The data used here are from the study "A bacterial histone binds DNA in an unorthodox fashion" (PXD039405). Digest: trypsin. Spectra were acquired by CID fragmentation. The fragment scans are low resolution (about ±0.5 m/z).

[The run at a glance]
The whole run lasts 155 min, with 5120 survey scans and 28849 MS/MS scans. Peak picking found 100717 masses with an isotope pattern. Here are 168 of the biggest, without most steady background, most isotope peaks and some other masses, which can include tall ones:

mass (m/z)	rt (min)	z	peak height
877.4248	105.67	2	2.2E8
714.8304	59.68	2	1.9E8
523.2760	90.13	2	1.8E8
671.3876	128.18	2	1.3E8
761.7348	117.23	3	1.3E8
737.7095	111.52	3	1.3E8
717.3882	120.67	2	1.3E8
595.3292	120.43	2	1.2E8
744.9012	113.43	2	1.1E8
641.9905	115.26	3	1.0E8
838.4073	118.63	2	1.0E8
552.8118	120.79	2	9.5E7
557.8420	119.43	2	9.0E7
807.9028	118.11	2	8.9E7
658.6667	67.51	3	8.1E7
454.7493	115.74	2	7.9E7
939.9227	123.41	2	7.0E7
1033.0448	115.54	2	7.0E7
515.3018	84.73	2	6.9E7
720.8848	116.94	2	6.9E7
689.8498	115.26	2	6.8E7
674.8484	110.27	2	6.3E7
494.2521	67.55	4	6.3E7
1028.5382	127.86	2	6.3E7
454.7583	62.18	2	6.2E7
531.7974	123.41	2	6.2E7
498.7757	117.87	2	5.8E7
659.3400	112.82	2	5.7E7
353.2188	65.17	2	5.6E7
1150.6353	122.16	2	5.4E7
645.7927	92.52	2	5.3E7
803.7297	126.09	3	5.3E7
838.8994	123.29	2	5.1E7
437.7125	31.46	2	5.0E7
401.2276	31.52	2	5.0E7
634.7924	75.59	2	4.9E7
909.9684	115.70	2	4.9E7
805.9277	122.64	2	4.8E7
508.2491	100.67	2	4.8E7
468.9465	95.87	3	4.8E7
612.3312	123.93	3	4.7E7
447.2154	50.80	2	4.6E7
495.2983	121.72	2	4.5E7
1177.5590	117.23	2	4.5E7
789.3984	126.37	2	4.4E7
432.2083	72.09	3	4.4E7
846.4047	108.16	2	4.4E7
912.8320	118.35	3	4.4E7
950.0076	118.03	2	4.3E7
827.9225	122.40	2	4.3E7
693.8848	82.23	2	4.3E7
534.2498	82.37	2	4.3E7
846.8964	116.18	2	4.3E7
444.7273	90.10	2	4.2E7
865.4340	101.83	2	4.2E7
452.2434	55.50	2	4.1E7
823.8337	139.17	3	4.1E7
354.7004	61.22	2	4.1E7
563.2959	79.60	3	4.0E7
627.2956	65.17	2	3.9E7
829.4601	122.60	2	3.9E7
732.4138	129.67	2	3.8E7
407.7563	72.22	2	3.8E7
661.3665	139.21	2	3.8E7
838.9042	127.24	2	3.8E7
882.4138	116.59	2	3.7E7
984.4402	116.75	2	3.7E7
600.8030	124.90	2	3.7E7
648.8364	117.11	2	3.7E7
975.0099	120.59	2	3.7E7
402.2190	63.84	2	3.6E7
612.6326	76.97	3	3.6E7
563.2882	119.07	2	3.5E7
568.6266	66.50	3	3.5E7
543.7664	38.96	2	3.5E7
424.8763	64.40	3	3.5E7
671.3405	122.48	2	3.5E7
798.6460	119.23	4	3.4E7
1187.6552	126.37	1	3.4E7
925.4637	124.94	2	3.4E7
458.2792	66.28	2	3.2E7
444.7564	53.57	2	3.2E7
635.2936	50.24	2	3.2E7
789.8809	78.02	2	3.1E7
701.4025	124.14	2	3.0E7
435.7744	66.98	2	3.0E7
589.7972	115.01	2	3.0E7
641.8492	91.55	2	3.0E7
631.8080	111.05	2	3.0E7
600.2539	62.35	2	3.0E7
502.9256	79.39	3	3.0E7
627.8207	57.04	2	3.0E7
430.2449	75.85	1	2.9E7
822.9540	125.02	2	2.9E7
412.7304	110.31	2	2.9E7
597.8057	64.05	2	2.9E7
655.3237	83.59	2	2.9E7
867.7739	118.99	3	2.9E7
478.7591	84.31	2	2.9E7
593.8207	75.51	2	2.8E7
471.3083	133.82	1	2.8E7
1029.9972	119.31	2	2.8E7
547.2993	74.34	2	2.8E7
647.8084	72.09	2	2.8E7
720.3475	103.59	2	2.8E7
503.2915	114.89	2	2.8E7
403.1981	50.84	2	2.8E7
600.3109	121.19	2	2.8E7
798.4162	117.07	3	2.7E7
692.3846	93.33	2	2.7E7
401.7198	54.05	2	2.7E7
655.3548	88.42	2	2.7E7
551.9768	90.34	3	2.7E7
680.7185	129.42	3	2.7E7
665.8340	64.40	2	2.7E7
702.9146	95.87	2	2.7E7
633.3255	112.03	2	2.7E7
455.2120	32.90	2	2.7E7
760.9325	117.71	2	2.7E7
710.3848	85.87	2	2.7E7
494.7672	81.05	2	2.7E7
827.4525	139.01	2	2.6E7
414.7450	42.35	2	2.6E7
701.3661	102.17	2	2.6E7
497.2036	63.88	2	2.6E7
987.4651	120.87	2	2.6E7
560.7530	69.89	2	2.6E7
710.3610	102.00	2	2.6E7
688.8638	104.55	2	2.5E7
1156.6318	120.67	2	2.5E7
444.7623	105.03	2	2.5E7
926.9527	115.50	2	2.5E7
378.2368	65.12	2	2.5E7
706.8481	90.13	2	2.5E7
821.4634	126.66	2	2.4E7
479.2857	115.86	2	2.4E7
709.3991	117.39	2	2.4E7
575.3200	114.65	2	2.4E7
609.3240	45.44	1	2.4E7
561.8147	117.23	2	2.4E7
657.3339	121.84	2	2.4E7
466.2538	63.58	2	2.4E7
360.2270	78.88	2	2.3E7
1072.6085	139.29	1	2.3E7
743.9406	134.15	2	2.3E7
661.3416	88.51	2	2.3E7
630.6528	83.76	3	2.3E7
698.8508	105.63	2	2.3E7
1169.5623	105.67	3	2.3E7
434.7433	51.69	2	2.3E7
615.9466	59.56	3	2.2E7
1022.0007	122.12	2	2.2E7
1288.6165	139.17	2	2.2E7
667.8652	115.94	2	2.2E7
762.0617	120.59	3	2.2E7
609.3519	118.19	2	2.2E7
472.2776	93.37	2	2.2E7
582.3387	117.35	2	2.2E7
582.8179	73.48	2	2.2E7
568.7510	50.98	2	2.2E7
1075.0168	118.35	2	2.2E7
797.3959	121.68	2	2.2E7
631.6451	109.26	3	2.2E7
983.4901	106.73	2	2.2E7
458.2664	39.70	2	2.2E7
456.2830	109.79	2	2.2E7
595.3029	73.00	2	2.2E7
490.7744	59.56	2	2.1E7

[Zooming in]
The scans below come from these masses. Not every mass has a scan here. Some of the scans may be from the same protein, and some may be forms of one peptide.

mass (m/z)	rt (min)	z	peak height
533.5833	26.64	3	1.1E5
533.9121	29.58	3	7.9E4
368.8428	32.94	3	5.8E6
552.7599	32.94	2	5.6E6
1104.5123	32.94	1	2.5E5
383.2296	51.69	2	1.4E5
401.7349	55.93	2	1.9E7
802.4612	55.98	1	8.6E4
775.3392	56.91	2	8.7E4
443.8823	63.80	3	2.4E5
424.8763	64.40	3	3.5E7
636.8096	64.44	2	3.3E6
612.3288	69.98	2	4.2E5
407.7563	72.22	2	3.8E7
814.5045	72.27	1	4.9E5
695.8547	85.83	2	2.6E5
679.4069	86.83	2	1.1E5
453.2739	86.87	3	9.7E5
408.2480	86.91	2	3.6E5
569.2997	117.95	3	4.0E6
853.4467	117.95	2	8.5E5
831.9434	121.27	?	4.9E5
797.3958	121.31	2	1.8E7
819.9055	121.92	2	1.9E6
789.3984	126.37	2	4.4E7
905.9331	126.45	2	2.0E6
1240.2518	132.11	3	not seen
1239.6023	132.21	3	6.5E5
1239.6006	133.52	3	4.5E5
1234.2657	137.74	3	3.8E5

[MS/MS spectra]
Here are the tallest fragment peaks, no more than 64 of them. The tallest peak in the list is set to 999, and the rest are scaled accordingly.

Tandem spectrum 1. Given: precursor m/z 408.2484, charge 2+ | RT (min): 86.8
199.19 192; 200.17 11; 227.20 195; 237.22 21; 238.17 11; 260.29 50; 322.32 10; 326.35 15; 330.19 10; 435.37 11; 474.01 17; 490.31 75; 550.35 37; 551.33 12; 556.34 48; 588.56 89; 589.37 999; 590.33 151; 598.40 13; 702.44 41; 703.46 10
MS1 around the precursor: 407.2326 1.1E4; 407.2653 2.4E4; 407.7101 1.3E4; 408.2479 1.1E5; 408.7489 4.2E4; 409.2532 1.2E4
Top candidate: LLVN[+0.9840]DLK (0.95)
Fragment assignments:
ion	m/z
a2	199.19
b2	227.20
y2	260.29
y4	490.31
b5	556.34
y5	589.37
y5 isotope	590.33
y6	702.44
y6 isotope	703.46

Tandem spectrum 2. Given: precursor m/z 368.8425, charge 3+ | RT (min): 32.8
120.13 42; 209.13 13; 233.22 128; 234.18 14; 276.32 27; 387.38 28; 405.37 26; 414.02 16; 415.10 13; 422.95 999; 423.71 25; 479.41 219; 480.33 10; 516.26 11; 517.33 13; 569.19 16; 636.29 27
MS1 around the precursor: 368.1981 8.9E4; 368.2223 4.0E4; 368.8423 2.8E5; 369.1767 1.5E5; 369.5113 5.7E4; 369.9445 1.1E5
Top candidate: FLAHC[+57.0215]AEEK (0.99)
Fragment assignments:
ion	m/z
a2	233.22
y2	276.32
y3	405.37
y7++	422.95
y8++	479.41
y5	636.29

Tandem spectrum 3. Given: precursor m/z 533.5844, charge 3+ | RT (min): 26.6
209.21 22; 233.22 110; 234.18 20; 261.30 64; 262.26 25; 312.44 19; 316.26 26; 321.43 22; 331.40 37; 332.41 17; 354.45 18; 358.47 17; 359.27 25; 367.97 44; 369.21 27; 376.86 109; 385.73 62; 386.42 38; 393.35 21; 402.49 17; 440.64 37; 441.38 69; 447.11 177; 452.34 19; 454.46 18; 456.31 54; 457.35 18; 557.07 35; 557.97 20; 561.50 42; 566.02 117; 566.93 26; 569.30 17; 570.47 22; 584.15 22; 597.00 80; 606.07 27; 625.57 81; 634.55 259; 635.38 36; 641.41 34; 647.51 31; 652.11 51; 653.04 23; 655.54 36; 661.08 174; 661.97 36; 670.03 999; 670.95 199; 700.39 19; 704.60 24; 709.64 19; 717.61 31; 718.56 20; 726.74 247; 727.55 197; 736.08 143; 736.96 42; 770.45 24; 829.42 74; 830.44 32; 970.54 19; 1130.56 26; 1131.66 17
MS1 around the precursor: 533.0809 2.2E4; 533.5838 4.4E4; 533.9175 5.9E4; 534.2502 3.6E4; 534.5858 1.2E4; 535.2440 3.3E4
Compared with scan 2, this peptide measures about 494.23 Da heavier. Moved by the same mass, divided by the ion's charge: that scan's y2 to 770.45 (y6 here), y5 to 1130.56 (y9 here), y7++ to 670.03 (y11++ here).
Top candidate: FLAHC[+57.0215]AEEK[+57.0215]GHDK (0.65); else FLAHC[+57.0215]AEEKGH[+57.0215]DK (0.05)
Fragment assignments (top candidate):
ion	m/z
a2	233.22
b2	261.30
y5++	321.43
y6-H2O++	376.86
y6++	385.73
y11+++	447.11
y4	456.31
y4 isotope	457.35
y9++	566.02
y10-H2O++	625.57
y10++	634.55
y5	641.41
y11-H2O++ or b11-NH3++	661.08
y11++	670.03
b6	700.39
y12++ or b12++	726.74
y6	770.45
b7	829.42
b7 isotope	830.44
y8	970.54
y9	1130.56
y9 isotope	1131.66

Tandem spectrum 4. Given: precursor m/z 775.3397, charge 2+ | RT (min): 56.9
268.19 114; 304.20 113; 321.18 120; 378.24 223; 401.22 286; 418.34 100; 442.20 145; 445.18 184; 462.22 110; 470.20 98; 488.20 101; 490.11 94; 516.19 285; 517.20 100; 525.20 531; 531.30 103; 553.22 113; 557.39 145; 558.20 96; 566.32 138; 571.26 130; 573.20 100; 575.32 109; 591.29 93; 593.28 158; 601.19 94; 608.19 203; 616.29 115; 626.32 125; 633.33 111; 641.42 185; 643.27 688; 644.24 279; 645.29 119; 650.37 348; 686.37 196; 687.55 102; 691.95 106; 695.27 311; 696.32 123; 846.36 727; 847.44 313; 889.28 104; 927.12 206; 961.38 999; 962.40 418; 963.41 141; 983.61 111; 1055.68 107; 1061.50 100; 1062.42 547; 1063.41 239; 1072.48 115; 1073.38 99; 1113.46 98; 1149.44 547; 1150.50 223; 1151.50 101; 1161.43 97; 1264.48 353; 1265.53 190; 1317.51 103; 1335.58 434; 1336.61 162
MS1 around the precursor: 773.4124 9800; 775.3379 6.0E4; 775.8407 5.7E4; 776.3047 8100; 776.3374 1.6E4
Top candidate: LTADSTDSSM[+15.9949]FGSSK (0.99)
Fragment assignments:
ion	m/z
b3-H2O	268.19
y3	321.18
y4	378.24
b4	401.22
b5-H2O	470.20
b5	488.20
y5	525.20
b6-H2O	571.26
y11++	575.32
b7-H2O	686.37
b7-H2O isotope	687.55
y8	846.36
y8 isotope	847.44
y9	961.38
y9 isotope	962.40
y10	1062.42
y10 isotope	1063.41
y11	1149.44
y11 isotope	1150.50
y12	1264.48
y12 isotope	1265.53
y13-H2O	1317.51
y13	1335.58
y13 isotope	1336.61

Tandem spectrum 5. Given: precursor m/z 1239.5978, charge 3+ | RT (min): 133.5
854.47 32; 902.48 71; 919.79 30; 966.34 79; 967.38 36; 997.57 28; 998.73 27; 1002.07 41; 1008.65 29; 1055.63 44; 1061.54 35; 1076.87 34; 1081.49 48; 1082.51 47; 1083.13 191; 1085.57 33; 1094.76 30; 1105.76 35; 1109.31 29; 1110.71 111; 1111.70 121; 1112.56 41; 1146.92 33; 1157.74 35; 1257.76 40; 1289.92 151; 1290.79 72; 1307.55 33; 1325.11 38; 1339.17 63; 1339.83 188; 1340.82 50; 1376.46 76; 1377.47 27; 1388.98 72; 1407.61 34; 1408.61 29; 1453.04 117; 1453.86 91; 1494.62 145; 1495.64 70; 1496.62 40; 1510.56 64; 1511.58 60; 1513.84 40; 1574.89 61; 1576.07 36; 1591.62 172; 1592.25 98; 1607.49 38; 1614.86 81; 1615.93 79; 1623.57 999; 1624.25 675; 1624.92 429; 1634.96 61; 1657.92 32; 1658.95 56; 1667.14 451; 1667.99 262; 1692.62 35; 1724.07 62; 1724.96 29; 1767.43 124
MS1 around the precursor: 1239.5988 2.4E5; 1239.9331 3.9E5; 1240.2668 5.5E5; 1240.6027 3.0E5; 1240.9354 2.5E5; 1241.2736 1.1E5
Top candidate: IASLSPEDQVVVMQNLRQTLSYYDQM[+15.9949]LNEC[+57.0215]R (0.99)
Fragment assignments:
ion	m/z
y7	966.34
y7 isotope	967.38
b19++	1055.63
y8	1081.49
y17++	1110.71
y27+++ or a11	1111.70
y20++	1289.92
y21++	1339.17
y10	1407.61
y10 isotope	1408.61
y23++	1453.04
y11	1494.62
y11 isotope	1495.64
b26++	1513.84
y25++	1574.89
y26++	1623.57
y27++	1667.14

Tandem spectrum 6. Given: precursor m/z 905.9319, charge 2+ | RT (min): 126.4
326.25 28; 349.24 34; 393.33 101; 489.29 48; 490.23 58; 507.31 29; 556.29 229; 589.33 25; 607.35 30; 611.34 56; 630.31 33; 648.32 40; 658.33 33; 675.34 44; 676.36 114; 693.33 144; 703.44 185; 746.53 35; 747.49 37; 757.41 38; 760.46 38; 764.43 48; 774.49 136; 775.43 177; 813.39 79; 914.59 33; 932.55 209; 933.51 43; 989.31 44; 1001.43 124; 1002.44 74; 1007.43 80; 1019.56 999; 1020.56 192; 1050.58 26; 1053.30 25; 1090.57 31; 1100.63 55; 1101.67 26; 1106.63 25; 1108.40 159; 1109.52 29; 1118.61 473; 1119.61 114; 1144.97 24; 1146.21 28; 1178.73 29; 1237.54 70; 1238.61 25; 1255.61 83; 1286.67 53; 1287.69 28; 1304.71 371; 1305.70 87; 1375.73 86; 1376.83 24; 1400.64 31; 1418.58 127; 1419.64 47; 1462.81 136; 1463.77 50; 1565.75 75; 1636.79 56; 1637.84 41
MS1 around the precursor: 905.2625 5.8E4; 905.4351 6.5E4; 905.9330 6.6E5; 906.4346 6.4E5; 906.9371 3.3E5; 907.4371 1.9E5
Top candidate: NAYSAWVSQTFYFAR (0.99)
Fragment assignments:
ion	m/z
b3	349.24
y3	393.33
b5-H2O	489.29
b5-NH3	490.23
b5	507.31
y4	556.29
b6-H2O	675.34
b6-NH3	676.36
b6	693.33
y5	703.44
a7	764.43
b7-H2O	774.49
b7-NH3	775.43
y13++	813.39
y7-H2O	914.59
y7	932.55
y7 isotope	933.51
y8-H2O	1001.43
b9	1007.43
y8	1019.56
y8 isotope	1020.56
b10-H2O	1090.57
y9-H2O	1100.63
b10	1108.40
b10 isotope	1109.52
y9	1118.61
y9 isotope	1119.61
b11-H2O	1237.54
b11	1255.61
y10-H2O	1286.67
y10	1304.71
y10 isotope	1305.70
y11	1375.73
y11 isotope	1376.83
b12-H2O	1400.64
b12	1418.58
b12 isotope	1419.64
y12	1462.81
y12 isotope	1463.77
b13	1565.75
b14	1636.79
b14 isotope	1637.84

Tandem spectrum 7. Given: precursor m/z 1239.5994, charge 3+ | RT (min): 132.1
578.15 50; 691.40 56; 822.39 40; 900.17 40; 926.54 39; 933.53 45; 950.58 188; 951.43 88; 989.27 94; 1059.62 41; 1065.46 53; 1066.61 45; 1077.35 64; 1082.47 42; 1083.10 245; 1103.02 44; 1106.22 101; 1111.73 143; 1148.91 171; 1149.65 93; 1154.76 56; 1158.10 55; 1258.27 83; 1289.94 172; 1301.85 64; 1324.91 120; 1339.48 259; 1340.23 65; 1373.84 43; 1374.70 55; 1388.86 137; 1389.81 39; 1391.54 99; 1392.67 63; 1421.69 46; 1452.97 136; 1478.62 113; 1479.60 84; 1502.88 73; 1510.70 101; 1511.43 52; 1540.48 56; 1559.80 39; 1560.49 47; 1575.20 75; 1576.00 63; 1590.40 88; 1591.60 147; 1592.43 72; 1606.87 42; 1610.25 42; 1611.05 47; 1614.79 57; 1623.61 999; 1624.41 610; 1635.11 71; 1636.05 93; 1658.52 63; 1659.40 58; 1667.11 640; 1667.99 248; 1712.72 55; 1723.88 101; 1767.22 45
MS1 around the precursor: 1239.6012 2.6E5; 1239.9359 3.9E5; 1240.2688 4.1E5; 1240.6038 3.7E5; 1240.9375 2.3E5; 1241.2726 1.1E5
The same precursor as scan 5. A modification may sit on another residue here, which would move the fragments between the two sites. Recurring here: that scan's y20++, y21++, y23++, y26++ and y27++.
Top candidate: IASLSPEDQVVVM[+15.9949]QNLRQTLSYYDQMLNEC[+57.0215]R (0.99)
Fragment assignments:
ion	m/z
y4	578.15
y5	691.40
y6	822.39
y7	950.58
y7 isotope	951.43
y15++	989.27
y8	1065.46
y8 isotope	1066.61
y28+++	1149.65
b21-H2O++	1154.76
y20++	1289.94
y21++	1339.48
y22++	1388.86
y10	1391.54
y10 isotope	1392.67
y23++	1452.97
y11	1478.62
y11 isotope	1479.60
y24++	1510.70
y12	1591.60
y12 isotope	1592.43
y26++	1623.61
y27++	1667.11

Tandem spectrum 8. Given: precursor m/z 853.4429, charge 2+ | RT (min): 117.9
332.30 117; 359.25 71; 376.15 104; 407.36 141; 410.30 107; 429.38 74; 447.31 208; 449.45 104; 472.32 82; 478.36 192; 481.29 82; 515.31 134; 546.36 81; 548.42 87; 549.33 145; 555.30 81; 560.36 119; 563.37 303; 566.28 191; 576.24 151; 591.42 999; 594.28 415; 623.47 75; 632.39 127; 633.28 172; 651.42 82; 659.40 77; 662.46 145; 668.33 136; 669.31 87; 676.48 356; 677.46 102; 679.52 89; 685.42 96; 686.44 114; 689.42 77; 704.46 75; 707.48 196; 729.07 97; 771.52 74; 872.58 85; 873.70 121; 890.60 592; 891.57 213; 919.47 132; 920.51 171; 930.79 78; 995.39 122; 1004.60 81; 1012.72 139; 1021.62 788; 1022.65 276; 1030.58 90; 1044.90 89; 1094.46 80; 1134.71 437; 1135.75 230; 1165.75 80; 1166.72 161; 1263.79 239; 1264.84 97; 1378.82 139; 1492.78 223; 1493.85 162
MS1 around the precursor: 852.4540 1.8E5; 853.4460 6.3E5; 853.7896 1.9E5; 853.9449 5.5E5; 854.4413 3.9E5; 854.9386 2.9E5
Top candidate: NVNDELMTLLNSSKK (0.99)
Fragment assignments:
ion	m/z
y4	449.45
y5-NH3	546.36
b5-NH3	555.30
y5	563.37
y11-H2O++	623.47
y11++	632.39
y6-NH3	659.40
b6-NH3	668.33
y6	676.48
y6 isotope	677.46
b6	685.42
y7-H2O	771.52
y8-H2O	872.58
y8	890.60
y8 isotope	891.57
y9-NH3	1004.60
y9	1021.62
y9 isotope	1022.65
b9	1030.58
y10	1134.71
y10 isotope	1135.75
y11	1263.79
y11 isotope	1264.84
y12	1378.82
y13	1492.78
y13 isotope	1493.85

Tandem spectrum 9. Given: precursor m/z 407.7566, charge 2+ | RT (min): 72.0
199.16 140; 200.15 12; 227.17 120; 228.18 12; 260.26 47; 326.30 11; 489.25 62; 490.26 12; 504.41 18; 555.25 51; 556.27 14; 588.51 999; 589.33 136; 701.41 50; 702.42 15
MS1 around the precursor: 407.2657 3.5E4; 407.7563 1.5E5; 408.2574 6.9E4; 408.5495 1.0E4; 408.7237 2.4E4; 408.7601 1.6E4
Top candidate: LLVNDLK (0.99)
Fragment assignments:
ion	m/z
a2	199.16
b2	227.17
y2	260.26
y4	489.25
y4 isotope	490.26
b5	555.25
b5 isotope	556.27
y5	588.51
y5 isotope	589.33
y6	701.41
y6 isotope	702.42

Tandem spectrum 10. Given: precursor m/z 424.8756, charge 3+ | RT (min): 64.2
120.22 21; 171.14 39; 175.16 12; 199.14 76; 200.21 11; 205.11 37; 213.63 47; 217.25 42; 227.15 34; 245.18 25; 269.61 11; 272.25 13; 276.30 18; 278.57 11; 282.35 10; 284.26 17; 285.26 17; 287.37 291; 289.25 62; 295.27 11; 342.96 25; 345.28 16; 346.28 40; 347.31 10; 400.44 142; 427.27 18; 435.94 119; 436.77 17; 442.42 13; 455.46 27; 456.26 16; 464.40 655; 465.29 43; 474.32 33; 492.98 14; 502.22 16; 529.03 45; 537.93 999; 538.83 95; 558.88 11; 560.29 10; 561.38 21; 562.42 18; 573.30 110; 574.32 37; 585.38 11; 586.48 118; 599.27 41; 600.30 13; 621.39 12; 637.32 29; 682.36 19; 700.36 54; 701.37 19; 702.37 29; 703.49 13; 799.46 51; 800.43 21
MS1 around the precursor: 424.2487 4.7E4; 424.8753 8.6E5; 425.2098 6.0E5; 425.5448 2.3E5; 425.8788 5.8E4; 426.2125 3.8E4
Top candidate: TPFGAPEFHNR (0.99)
Fragment assignments:
ion	m/z
immonium F	120.22
a2	171.14
b2	199.14
y3++	213.63
y4++	287.37
y2	289.25
b3	346.28
y6++	400.44
y7++	435.94
y8++	464.40
b5	474.32
y9++	537.93
y4	573.30
y4 isotope	574.32
y10++	586.48
b7	700.36
b7 isotope	701.37
y5	702.37
y5 isotope	703.49
y6	799.46
y6 isotope	800.43

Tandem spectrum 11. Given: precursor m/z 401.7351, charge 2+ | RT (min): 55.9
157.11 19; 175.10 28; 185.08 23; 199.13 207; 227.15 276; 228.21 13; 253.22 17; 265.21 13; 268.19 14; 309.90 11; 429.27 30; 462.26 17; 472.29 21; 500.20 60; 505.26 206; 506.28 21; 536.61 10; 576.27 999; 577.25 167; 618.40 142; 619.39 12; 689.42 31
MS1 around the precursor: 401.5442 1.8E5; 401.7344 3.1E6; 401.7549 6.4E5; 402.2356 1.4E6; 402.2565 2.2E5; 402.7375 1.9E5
Top candidate: LLAMAGAR (0.99)
Fragment assignments:
ion	m/z
y1-H2O	157.11
y1	175.10
a2	199.13
b2	227.15
b4	429.27
a5	472.29
b5	500.20
y5	505.26
y5 isotope	506.28
y6	576.27
y6 isotope	577.25
y7	689.42

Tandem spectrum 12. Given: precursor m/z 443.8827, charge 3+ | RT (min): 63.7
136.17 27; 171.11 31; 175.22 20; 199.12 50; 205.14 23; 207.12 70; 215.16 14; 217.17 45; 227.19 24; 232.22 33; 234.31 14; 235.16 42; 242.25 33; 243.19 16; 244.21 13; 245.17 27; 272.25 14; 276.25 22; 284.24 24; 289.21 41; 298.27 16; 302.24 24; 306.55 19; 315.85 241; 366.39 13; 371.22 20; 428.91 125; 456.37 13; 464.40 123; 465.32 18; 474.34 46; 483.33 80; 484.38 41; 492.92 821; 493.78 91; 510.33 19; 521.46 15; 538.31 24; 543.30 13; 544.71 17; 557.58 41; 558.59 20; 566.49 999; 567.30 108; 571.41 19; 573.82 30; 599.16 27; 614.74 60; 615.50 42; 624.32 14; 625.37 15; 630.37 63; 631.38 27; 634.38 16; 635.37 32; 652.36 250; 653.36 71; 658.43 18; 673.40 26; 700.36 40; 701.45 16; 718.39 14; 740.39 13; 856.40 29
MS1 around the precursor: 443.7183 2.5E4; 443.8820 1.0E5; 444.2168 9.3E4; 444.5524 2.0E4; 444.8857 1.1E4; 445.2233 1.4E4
Compared with scan 10, the neutral mass is about 57.02 Da heavier. Recurring here: that scan's b2, b5, b7 and y2. Moved by the same mass, divided by the ion's charge: that scan's y3++ to 242.25, y4 to 630.37, y4++ to 315.85, y6 to 856.40, y6++ to 428.91.
Top candidate: TPFGAPEFH[+57.0215]NR (0.90)
Fragment assignments:
ion	m/z
a2	171.11
y1	175.22
b2	199.12
y3++	242.25
y2	289.21
y4++	315.85
y6++	428.91
y7++	464.40
b5	474.34
y3	483.33
y8++	492.92
y9++	566.49
y4	630.37
y4 isotope	631.38
b7	700.36
b7 isotope	701.45
y6	856.40

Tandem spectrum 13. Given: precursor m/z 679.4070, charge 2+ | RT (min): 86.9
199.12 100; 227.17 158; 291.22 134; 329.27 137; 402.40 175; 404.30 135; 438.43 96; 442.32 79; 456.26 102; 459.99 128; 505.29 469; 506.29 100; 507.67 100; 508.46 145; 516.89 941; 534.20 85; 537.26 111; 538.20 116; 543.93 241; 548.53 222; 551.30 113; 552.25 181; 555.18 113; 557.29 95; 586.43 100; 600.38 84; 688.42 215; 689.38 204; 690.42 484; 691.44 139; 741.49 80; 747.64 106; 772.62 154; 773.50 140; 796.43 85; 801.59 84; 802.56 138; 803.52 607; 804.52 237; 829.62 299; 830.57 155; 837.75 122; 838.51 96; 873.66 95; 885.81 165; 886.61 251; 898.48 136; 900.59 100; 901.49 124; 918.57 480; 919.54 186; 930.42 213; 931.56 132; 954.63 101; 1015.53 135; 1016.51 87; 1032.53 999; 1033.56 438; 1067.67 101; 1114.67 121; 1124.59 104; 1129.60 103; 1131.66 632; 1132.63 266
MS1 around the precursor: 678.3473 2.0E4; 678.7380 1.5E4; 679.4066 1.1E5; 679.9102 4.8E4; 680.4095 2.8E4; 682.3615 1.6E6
Against scan 9, the neutral mass is about 543.30 Da heavier. The peaks in common include that scan's b2 and b5. Moved by the same mass: that scan's y2 to 803.52 (y7 here), y4 to 1032.53 (y9 here), y5 to 1131.66 (y10 here).
Top candidate: LLVNDLK[+57.0215]TLGSK (0.75)
Fragment assignments:
ion	m/z
a2	199.12
b2	227.17
y3	291.22
y7++	402.40
y4	404.30
y8++	459.99
y5	505.29
y5 isotope	506.29
y9++	516.89
b5-H2O	537.26
b5-NH3	538.20
b5	555.18
y6	690.42
y6 isotope	691.44
y7	803.52
y7 isotope	804.52
y8-NH3	901.49
y8	918.57
y8 isotope	919.54
b8	954.63
y9-NH3	1015.53
y9-NH3 isotope	1016.51
y9	1032.53
y9 isotope	1033.56
b9	1067.67
y10-NH3	1114.67
b10	1124.59
y10	1131.66
y10 isotope	1132.63

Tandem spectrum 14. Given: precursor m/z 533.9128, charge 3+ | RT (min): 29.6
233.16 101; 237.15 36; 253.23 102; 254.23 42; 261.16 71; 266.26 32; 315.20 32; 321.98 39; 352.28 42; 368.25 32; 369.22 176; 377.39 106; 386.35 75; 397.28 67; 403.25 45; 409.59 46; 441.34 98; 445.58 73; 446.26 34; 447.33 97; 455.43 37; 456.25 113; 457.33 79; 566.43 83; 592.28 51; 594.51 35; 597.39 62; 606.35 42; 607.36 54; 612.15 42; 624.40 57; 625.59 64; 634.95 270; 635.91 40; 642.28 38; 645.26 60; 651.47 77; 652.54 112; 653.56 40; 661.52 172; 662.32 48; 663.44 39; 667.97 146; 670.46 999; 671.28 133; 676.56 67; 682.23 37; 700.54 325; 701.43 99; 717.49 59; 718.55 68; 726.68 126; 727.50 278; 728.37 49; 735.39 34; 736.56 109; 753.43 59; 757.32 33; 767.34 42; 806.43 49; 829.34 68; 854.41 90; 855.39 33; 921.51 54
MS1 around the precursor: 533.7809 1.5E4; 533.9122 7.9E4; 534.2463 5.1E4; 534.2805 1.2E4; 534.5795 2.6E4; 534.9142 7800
Top candidate: FLAHC[+57.0215]AEEK[+58.0055]GHDK (0.75)
Fragment assignments:
ion	m/z
a2	233.16
b2	261.16
y6-H2O++	377.39
y6++	386.35
y11+++ or b11+++	447.33
y4	456.25
y9++	566.43
y10++	634.95
y5	642.28
y11++	670.46
b6	700.54
b6 isotope	701.43
b12++	727.50
b7	829.34

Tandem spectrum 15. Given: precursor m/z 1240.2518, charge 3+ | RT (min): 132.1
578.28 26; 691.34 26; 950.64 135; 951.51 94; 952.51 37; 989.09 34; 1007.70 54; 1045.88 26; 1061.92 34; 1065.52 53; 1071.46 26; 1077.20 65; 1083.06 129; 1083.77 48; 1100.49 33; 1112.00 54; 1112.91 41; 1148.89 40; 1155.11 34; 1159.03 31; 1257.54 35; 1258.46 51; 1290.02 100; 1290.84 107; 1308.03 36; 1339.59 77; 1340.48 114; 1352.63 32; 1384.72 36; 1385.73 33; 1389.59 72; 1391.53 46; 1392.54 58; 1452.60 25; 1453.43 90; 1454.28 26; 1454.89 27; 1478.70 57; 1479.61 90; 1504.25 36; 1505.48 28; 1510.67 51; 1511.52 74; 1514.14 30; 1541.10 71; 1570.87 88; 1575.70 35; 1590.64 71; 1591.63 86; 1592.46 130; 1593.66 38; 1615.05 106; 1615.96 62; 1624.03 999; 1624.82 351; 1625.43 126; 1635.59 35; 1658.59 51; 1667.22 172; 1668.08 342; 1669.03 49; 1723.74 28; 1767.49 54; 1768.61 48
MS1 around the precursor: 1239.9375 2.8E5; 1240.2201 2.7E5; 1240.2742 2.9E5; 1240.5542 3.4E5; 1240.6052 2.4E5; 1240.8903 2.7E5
Top candidate: IASLSPEDQVVVM[+15.9949]QN[+0.9840]LRQTLSYYDQMLNEC[+57.0215]R as its M+1 isotope (0.40); else IASLSPEDQVVVM[+15.9949]Q[+0.9840]NLRQTLSYYDQMLNEC[+57.0215]R as its M+1 isotope (0.35); else IASLSPEDQVVVM[+15.9949]QNLRQ[+0.9840]TLSYYDQMLNEC[+57.0215]R as its M+1 isotope (0.15)
Fragment assignments (top candidate):
ion	m/z
y4	578.28
y5	691.34
y7	950.64
y7 isotope	951.51
y15++	989.09
y8	1065.52
y26+++	1083.06
y20++	1290.02
y21++	1339.59
b24++	1384.72
y10	1391.53
y23++	1453.43
y11	1478.70
y24++	1510.67
b26++	1514.14
b27++	1570.87
y12	1591.63
y26-H2O++ or y26-NH3++	1615.05
y26++	1624.03
y27++	1667.22
y29++	1767.49

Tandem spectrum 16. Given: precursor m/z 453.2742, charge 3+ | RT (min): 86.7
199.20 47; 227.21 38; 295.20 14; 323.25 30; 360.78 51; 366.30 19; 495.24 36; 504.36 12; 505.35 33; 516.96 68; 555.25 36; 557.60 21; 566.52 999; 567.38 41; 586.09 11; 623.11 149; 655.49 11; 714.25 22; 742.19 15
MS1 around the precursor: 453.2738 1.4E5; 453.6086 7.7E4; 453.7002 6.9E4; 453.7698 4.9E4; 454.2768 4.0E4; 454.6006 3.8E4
Top candidate: LLVNDLK[+57.0215]TLGSK (0.35)
Fragment assignments:
ion	m/z
a2	199.20
b2	227.21
y5	505.35
y9++	516.96
b5	555.25
y10++	566.52
y11++	623.11

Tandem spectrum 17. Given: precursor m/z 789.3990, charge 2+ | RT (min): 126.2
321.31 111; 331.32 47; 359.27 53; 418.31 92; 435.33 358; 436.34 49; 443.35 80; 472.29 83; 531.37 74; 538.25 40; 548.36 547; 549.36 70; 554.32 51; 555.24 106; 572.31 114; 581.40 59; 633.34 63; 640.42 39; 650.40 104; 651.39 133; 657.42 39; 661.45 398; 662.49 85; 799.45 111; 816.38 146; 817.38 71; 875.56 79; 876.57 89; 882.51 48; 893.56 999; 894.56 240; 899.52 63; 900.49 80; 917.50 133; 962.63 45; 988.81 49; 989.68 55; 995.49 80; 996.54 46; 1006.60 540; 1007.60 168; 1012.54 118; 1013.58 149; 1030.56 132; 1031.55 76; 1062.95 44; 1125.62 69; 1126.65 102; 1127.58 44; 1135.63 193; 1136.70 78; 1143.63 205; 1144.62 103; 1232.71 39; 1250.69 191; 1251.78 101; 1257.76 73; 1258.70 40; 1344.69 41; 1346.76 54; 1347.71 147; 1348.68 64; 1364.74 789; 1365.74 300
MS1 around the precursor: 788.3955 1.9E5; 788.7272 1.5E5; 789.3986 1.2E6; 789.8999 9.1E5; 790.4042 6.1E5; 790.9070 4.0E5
Against scan 8, the neutral mass is about 128.09 Da lighter. Recurring here: that scan's b9. Moved by the same mass: that scan's y4 to 321.31 (y3 here), y5 to 435.33 (y4 here), y6 to 548.36 (y5 here), y9 to 893.56 (y8 here), y10 to 1006.60 (y9 here).
Top candidate: NVNDELMTLLNSSK (0.99)
Fragment assignments:
ion	m/z
y3	321.31
y4-NH3	418.31
y4	435.33
y4 isotope	436.34
b4	443.35
y5-NH3	531.37
y5	548.36
y5 isotope	549.36
b5-H2O	554.32
b5-NH3	555.24
b5	572.31
a6	657.42
y6	661.45
y6 isotope	662.49
b7-NH3	799.45
b7	816.38
b7 isotope	817.38
y8-H2O	875.56
y8-NH3	876.57
y8	893.56
y8 isotope	894.56
b8-H2O	899.52
b8-NH3	900.49
b8	917.50
y9-NH3	989.68
y9	1006.60
y9 isotope	1007.60
b9-H2O	1012.54
b9-NH3	1013.58
b9	1030.56
b9 isotope	1031.55
b10-H2O	1125.62
b10-NH3	1126.65
b10-NH3 isotope	1127.58
y10	1135.63
y10 isotope	1136.70
b10	1143.63
b10 isotope	1144.62
y11-H2O	1232.71
y11	1250.69
y11 isotope	1251.78
b11	1257.76
b11 isotope	1258.70
b12	1344.69
y12-H2O	1346.76
y12-NH3	1347.71
y12-NH3 isotope	1348.68
y12	1364.74
y12 isotope	1365.74

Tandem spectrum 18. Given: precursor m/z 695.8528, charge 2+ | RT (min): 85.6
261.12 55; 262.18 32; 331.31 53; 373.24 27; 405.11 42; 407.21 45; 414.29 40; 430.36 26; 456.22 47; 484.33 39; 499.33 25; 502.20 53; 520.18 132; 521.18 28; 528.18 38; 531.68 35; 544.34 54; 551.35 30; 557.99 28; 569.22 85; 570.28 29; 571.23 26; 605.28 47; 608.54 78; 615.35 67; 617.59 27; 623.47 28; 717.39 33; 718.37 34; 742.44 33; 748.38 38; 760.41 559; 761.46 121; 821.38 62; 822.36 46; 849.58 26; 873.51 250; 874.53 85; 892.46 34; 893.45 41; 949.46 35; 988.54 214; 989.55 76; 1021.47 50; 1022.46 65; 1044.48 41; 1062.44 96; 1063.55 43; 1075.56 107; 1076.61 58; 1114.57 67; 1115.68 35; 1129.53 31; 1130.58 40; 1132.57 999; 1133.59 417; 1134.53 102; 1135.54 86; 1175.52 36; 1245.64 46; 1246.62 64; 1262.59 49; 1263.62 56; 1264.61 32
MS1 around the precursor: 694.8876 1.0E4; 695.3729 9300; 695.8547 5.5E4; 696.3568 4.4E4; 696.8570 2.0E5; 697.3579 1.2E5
Top candidate: KQIEAFPWEDK (0.90)
Fragment assignments:
ion	m/z
y3-H2O	373.24
b4	499.33
b6	717.39
y6	821.38
y7	892.46
y8	1021.47
b9	1129.53
y10-NH3	1245.64
y10	1262.59

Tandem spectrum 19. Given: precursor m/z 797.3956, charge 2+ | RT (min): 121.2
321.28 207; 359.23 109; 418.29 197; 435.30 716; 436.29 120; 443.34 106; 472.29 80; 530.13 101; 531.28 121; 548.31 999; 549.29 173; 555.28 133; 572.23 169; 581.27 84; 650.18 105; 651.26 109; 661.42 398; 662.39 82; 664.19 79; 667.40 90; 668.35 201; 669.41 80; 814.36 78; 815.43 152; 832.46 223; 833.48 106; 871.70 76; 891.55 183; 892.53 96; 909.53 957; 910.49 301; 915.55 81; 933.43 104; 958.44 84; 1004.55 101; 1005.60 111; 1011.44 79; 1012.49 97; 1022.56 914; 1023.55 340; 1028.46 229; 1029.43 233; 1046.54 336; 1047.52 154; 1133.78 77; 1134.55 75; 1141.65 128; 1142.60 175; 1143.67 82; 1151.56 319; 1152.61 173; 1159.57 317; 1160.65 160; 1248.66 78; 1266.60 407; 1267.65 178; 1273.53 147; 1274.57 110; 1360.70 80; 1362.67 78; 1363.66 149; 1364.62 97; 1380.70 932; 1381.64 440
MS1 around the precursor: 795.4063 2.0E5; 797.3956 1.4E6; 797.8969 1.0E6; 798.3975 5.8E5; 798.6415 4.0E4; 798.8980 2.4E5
Against scan 17, this peptide measures about 15.99 Da heavier. Recurring here: scan 17's b4, b5, y3, y4, y5 and y6. Shifted by that mass: that scan's b7 to 832.46, b8 to 933.43, b9 to 1046.54, b10 to 1159.57, b11 to 1273.53.
Top candidate: NVNDELM[+15.9949]TLLNSSK (0.99)
Fragment assignments:
ion	m/z
y3	321.28
y4-NH3	418.29
y4	435.30
y4 isotope	436.29
b4	443.34
y5-NH3	531.28
y5	548.31
y5 isotope	549.29
b5-NH3	555.28
b5	572.23
y6	661.42
y6 isotope	662.39
b6-H2O	667.40
b6-NH3	668.35
b6-NH3 isotope	669.41
b7-H2O	814.36
b7-NH3	815.43
b7	832.46
b7 isotope	833.48
y8	909.53
y8 isotope	910.49
b8	933.43
y9-H2O	1004.55
y9-NH3	1005.60
y9	1022.56
y9 isotope	1023.55
b9-H2O	1028.46
b9-NH3	1029.43
b9	1046.54
b9 isotope	1047.52
y10-H2O	1133.78
b10-H2O	1141.65
b10-NH3	1142.60
b10-NH3 isotope	1143.67
y10	1151.56
y10 isotope	1152.61
b10	1159.57
b10 isotope	1160.65
y11-H2O	1248.66
y11	1266.60
y11 isotope	1267.65
b11	1273.53
b11 isotope	1274.57
b12	1360.70
y12-H2O	1362.67
y12-NH3	1363.66
y12-NH3 isotope	1364.62
y12	1380.70
y12 isotope	1381.64

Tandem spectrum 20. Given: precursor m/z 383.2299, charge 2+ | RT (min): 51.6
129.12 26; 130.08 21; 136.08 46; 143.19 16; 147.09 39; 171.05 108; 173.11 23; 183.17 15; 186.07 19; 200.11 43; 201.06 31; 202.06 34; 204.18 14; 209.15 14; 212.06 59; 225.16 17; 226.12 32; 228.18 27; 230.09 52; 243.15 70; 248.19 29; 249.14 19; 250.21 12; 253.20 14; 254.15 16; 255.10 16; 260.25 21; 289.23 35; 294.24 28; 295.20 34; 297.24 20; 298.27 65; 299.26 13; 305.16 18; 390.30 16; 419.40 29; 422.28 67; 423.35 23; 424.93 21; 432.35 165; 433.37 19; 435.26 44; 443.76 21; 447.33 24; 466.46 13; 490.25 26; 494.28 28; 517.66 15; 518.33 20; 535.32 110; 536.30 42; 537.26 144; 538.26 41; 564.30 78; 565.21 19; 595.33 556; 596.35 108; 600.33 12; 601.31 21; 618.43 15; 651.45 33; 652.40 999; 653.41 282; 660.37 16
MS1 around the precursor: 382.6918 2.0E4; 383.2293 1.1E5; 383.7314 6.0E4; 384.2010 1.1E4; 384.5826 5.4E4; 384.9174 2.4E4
Top candidate: IGYLATK (0.99)
Fragment assignments:
ion	m/z
y1-H2O	129.12
immonium Y	136.08
y1	147.09
b2	171.05
y2-H2O	230.09
y2	248.19
y4	432.35
y4 isotope	433.37
b4	447.33
a5	490.25
y5	595.33
y5 isotope	596.35
b6-H2O	601.31
y6	652.40
y6 isotope	653.41

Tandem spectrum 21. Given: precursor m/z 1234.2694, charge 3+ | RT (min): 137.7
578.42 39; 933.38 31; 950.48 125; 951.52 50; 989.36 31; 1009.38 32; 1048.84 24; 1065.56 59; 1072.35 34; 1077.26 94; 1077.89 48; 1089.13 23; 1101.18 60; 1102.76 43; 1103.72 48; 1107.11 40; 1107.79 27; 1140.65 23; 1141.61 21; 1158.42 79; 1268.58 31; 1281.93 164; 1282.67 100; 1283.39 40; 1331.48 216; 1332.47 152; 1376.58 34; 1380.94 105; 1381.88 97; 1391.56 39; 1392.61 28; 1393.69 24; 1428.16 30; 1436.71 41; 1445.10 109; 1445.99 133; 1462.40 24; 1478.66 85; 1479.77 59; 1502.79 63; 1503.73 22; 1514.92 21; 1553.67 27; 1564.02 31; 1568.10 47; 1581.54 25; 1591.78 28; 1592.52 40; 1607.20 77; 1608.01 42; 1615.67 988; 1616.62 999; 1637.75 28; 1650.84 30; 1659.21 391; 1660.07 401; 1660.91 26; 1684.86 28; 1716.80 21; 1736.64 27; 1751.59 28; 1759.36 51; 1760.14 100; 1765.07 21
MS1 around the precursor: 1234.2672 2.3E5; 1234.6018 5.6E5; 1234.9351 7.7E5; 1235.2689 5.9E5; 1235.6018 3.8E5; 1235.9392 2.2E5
Relative to scan 5, the neutral mass is about 15.99 Da lighter. Moved by the same mass, divided by the ion's charge: scan 5's y7 to 950.48, y8 to 1065.56, y10 to 1391.56, y11 to 1478.66, y17++ to 1102.76.
Top candidate: IASLSPEDQVVVMQNLRQTLSYYDQMLNEC[+57.0215]R (0.90)
Fragment assignments:
ion	m/z
y4	578.42
y7	950.48
y7 isotope	951.52
y8	1065.56
y26+++	1077.26
y17++	1102.76
y20++	1281.93
y21++	1331.48
y22++	1380.94
y10	1391.56
y10 isotope	1392.61
y23++	1445.10
y11	1478.66
y12	1591.78
y26++	1615.67
y27++	1659.21

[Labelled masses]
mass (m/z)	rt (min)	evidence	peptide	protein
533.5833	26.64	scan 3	FLAHC[+57.0215]AEEK[+57.0215]GHDK (uncertain)	Iron-containing redox enzyme family protein (Q6MKD5), if the peptide is right
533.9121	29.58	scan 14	FLAHC[+57.0215]AEEK[+58.0055]GHDK (uncertain)	Iron-containing redox enzyme family protein (Q6MKD5), if the peptide is right
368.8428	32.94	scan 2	FLAHC[+57.0215]AEEK	Iron-containing redox enzyme family protein (Q6MKD5)
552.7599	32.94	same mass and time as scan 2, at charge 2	FLAHC[+57.0215]AEEK	Iron-containing redox enzyme family protein (Q6MKD5)
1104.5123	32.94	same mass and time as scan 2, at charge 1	FLAHC[+57.0215]AEEK	Iron-containing redox enzyme family protein (Q6MKD5)
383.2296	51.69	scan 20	IGYLATK	Uncharacterized protein (Q6MGP5)
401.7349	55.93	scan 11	LLAMAGAR	Iron-containing redox enzyme family protein (Q6MKD5)
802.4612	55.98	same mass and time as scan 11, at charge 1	LLAMAGAR	Iron-containing redox enzyme family protein (Q6MKD5)
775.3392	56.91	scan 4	LTADSTDSSM[+15.9949]FGSSK	Uncharacterized protein (Q6MGP5)
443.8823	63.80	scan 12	TPFGAPEFH[+57.0215]NR	Iron-containing redox enzyme family protein (Q6MKD5)
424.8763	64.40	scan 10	TPFGAPEFHNR	Iron-containing redox enzyme family protein (Q6MKD5)
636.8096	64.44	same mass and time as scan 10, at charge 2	TPFGAPEFHNR	Iron-containing redox enzyme family protein (Q6MKD5)
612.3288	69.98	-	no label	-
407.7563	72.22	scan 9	LLVNDLK	Iron-containing redox enzyme family protein (Q6MKD5)
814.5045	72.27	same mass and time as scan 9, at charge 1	LLVNDLK	Iron-containing redox enzyme family protein (Q6MKD5)
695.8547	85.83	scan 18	KQIEAFPWEDK	Iron-containing redox enzyme family protein (Q6MKD5)
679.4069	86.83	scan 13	LLVNDLK[+57.0215]TLGSK (uncertain)	Iron-containing redox enzyme family protein (Q6MKD5), if the peptide is right
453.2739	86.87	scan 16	LLVNDLK[+57.0215]TLGSK (only a guess)	Iron-containing redox enzyme family protein (Q6MKD5), if the peptide is right
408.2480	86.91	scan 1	LLVN[+0.9840]DLK	Iron-containing redox enzyme family protein (Q6MKD5)
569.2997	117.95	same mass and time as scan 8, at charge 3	NVNDELMTLLNSSKK	Iron-containing redox enzyme family protein (Q6MKD5)
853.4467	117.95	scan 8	NVNDELMTLLNSSKK	Iron-containing redox enzyme family protein (Q6MKD5)
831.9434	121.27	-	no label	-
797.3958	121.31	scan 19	NVNDELM[+15.9949]TLLNSSK	Iron-containing redox enzyme family protein (Q6MKD5)
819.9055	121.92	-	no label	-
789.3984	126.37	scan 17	NVNDELMTLLNSSK	Iron-containing redox enzyme family protein (Q6MKD5)
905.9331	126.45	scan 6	NAYSAWVSQTFYFAR	Iron-containing redox enzyme family protein (Q6MKD5)
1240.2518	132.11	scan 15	IASLSPEDQVVVM[+15.9949]QN[+0.9840]LRQTLSYYDQMLNEC[+57.0215]R as its M+1 isotope (uncertain)	Iron-containing redox enzyme family protein (Q6MKD5)
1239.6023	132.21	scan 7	IASLSPEDQVVVM[+15.9949]QNLRQTLSYYDQMLNEC[+57.0215]R	Iron-containing redox enzyme family protein (Q6MKD5)
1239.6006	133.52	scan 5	IASLSPEDQVVVMQNLRQTLSYYDQM[+15.9949]LNEC[+57.0215]R	Iron-containing redox enzyme family protein (Q6MKD5)
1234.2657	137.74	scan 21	IASLSPEDQVVVMQNLRQTLSYYDQMLNEC[+57.0215]R	Iron-containing redox enzyme family protein (Q6MKD5)

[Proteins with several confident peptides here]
- Scans 1, 2, 5, 6, 7, 8, 9, 10, 11, 12, 15, 17, 18, 19 and 21: 9 peptides of Iron-containing redox enzyme family protein (Bd2464, Q6MKD5). These scans cover residues 6-45, 50-77, 82-88 and 174-204 of its 215 residues. Scans 3, 13, 14 and 16 may belong here too.
- Scans 4 and 20: 2 peptides of Uncharacterized protein (Bd3879, Q6MGP5). These scans cover residues 140-154 and 279-285 of its 359 residues.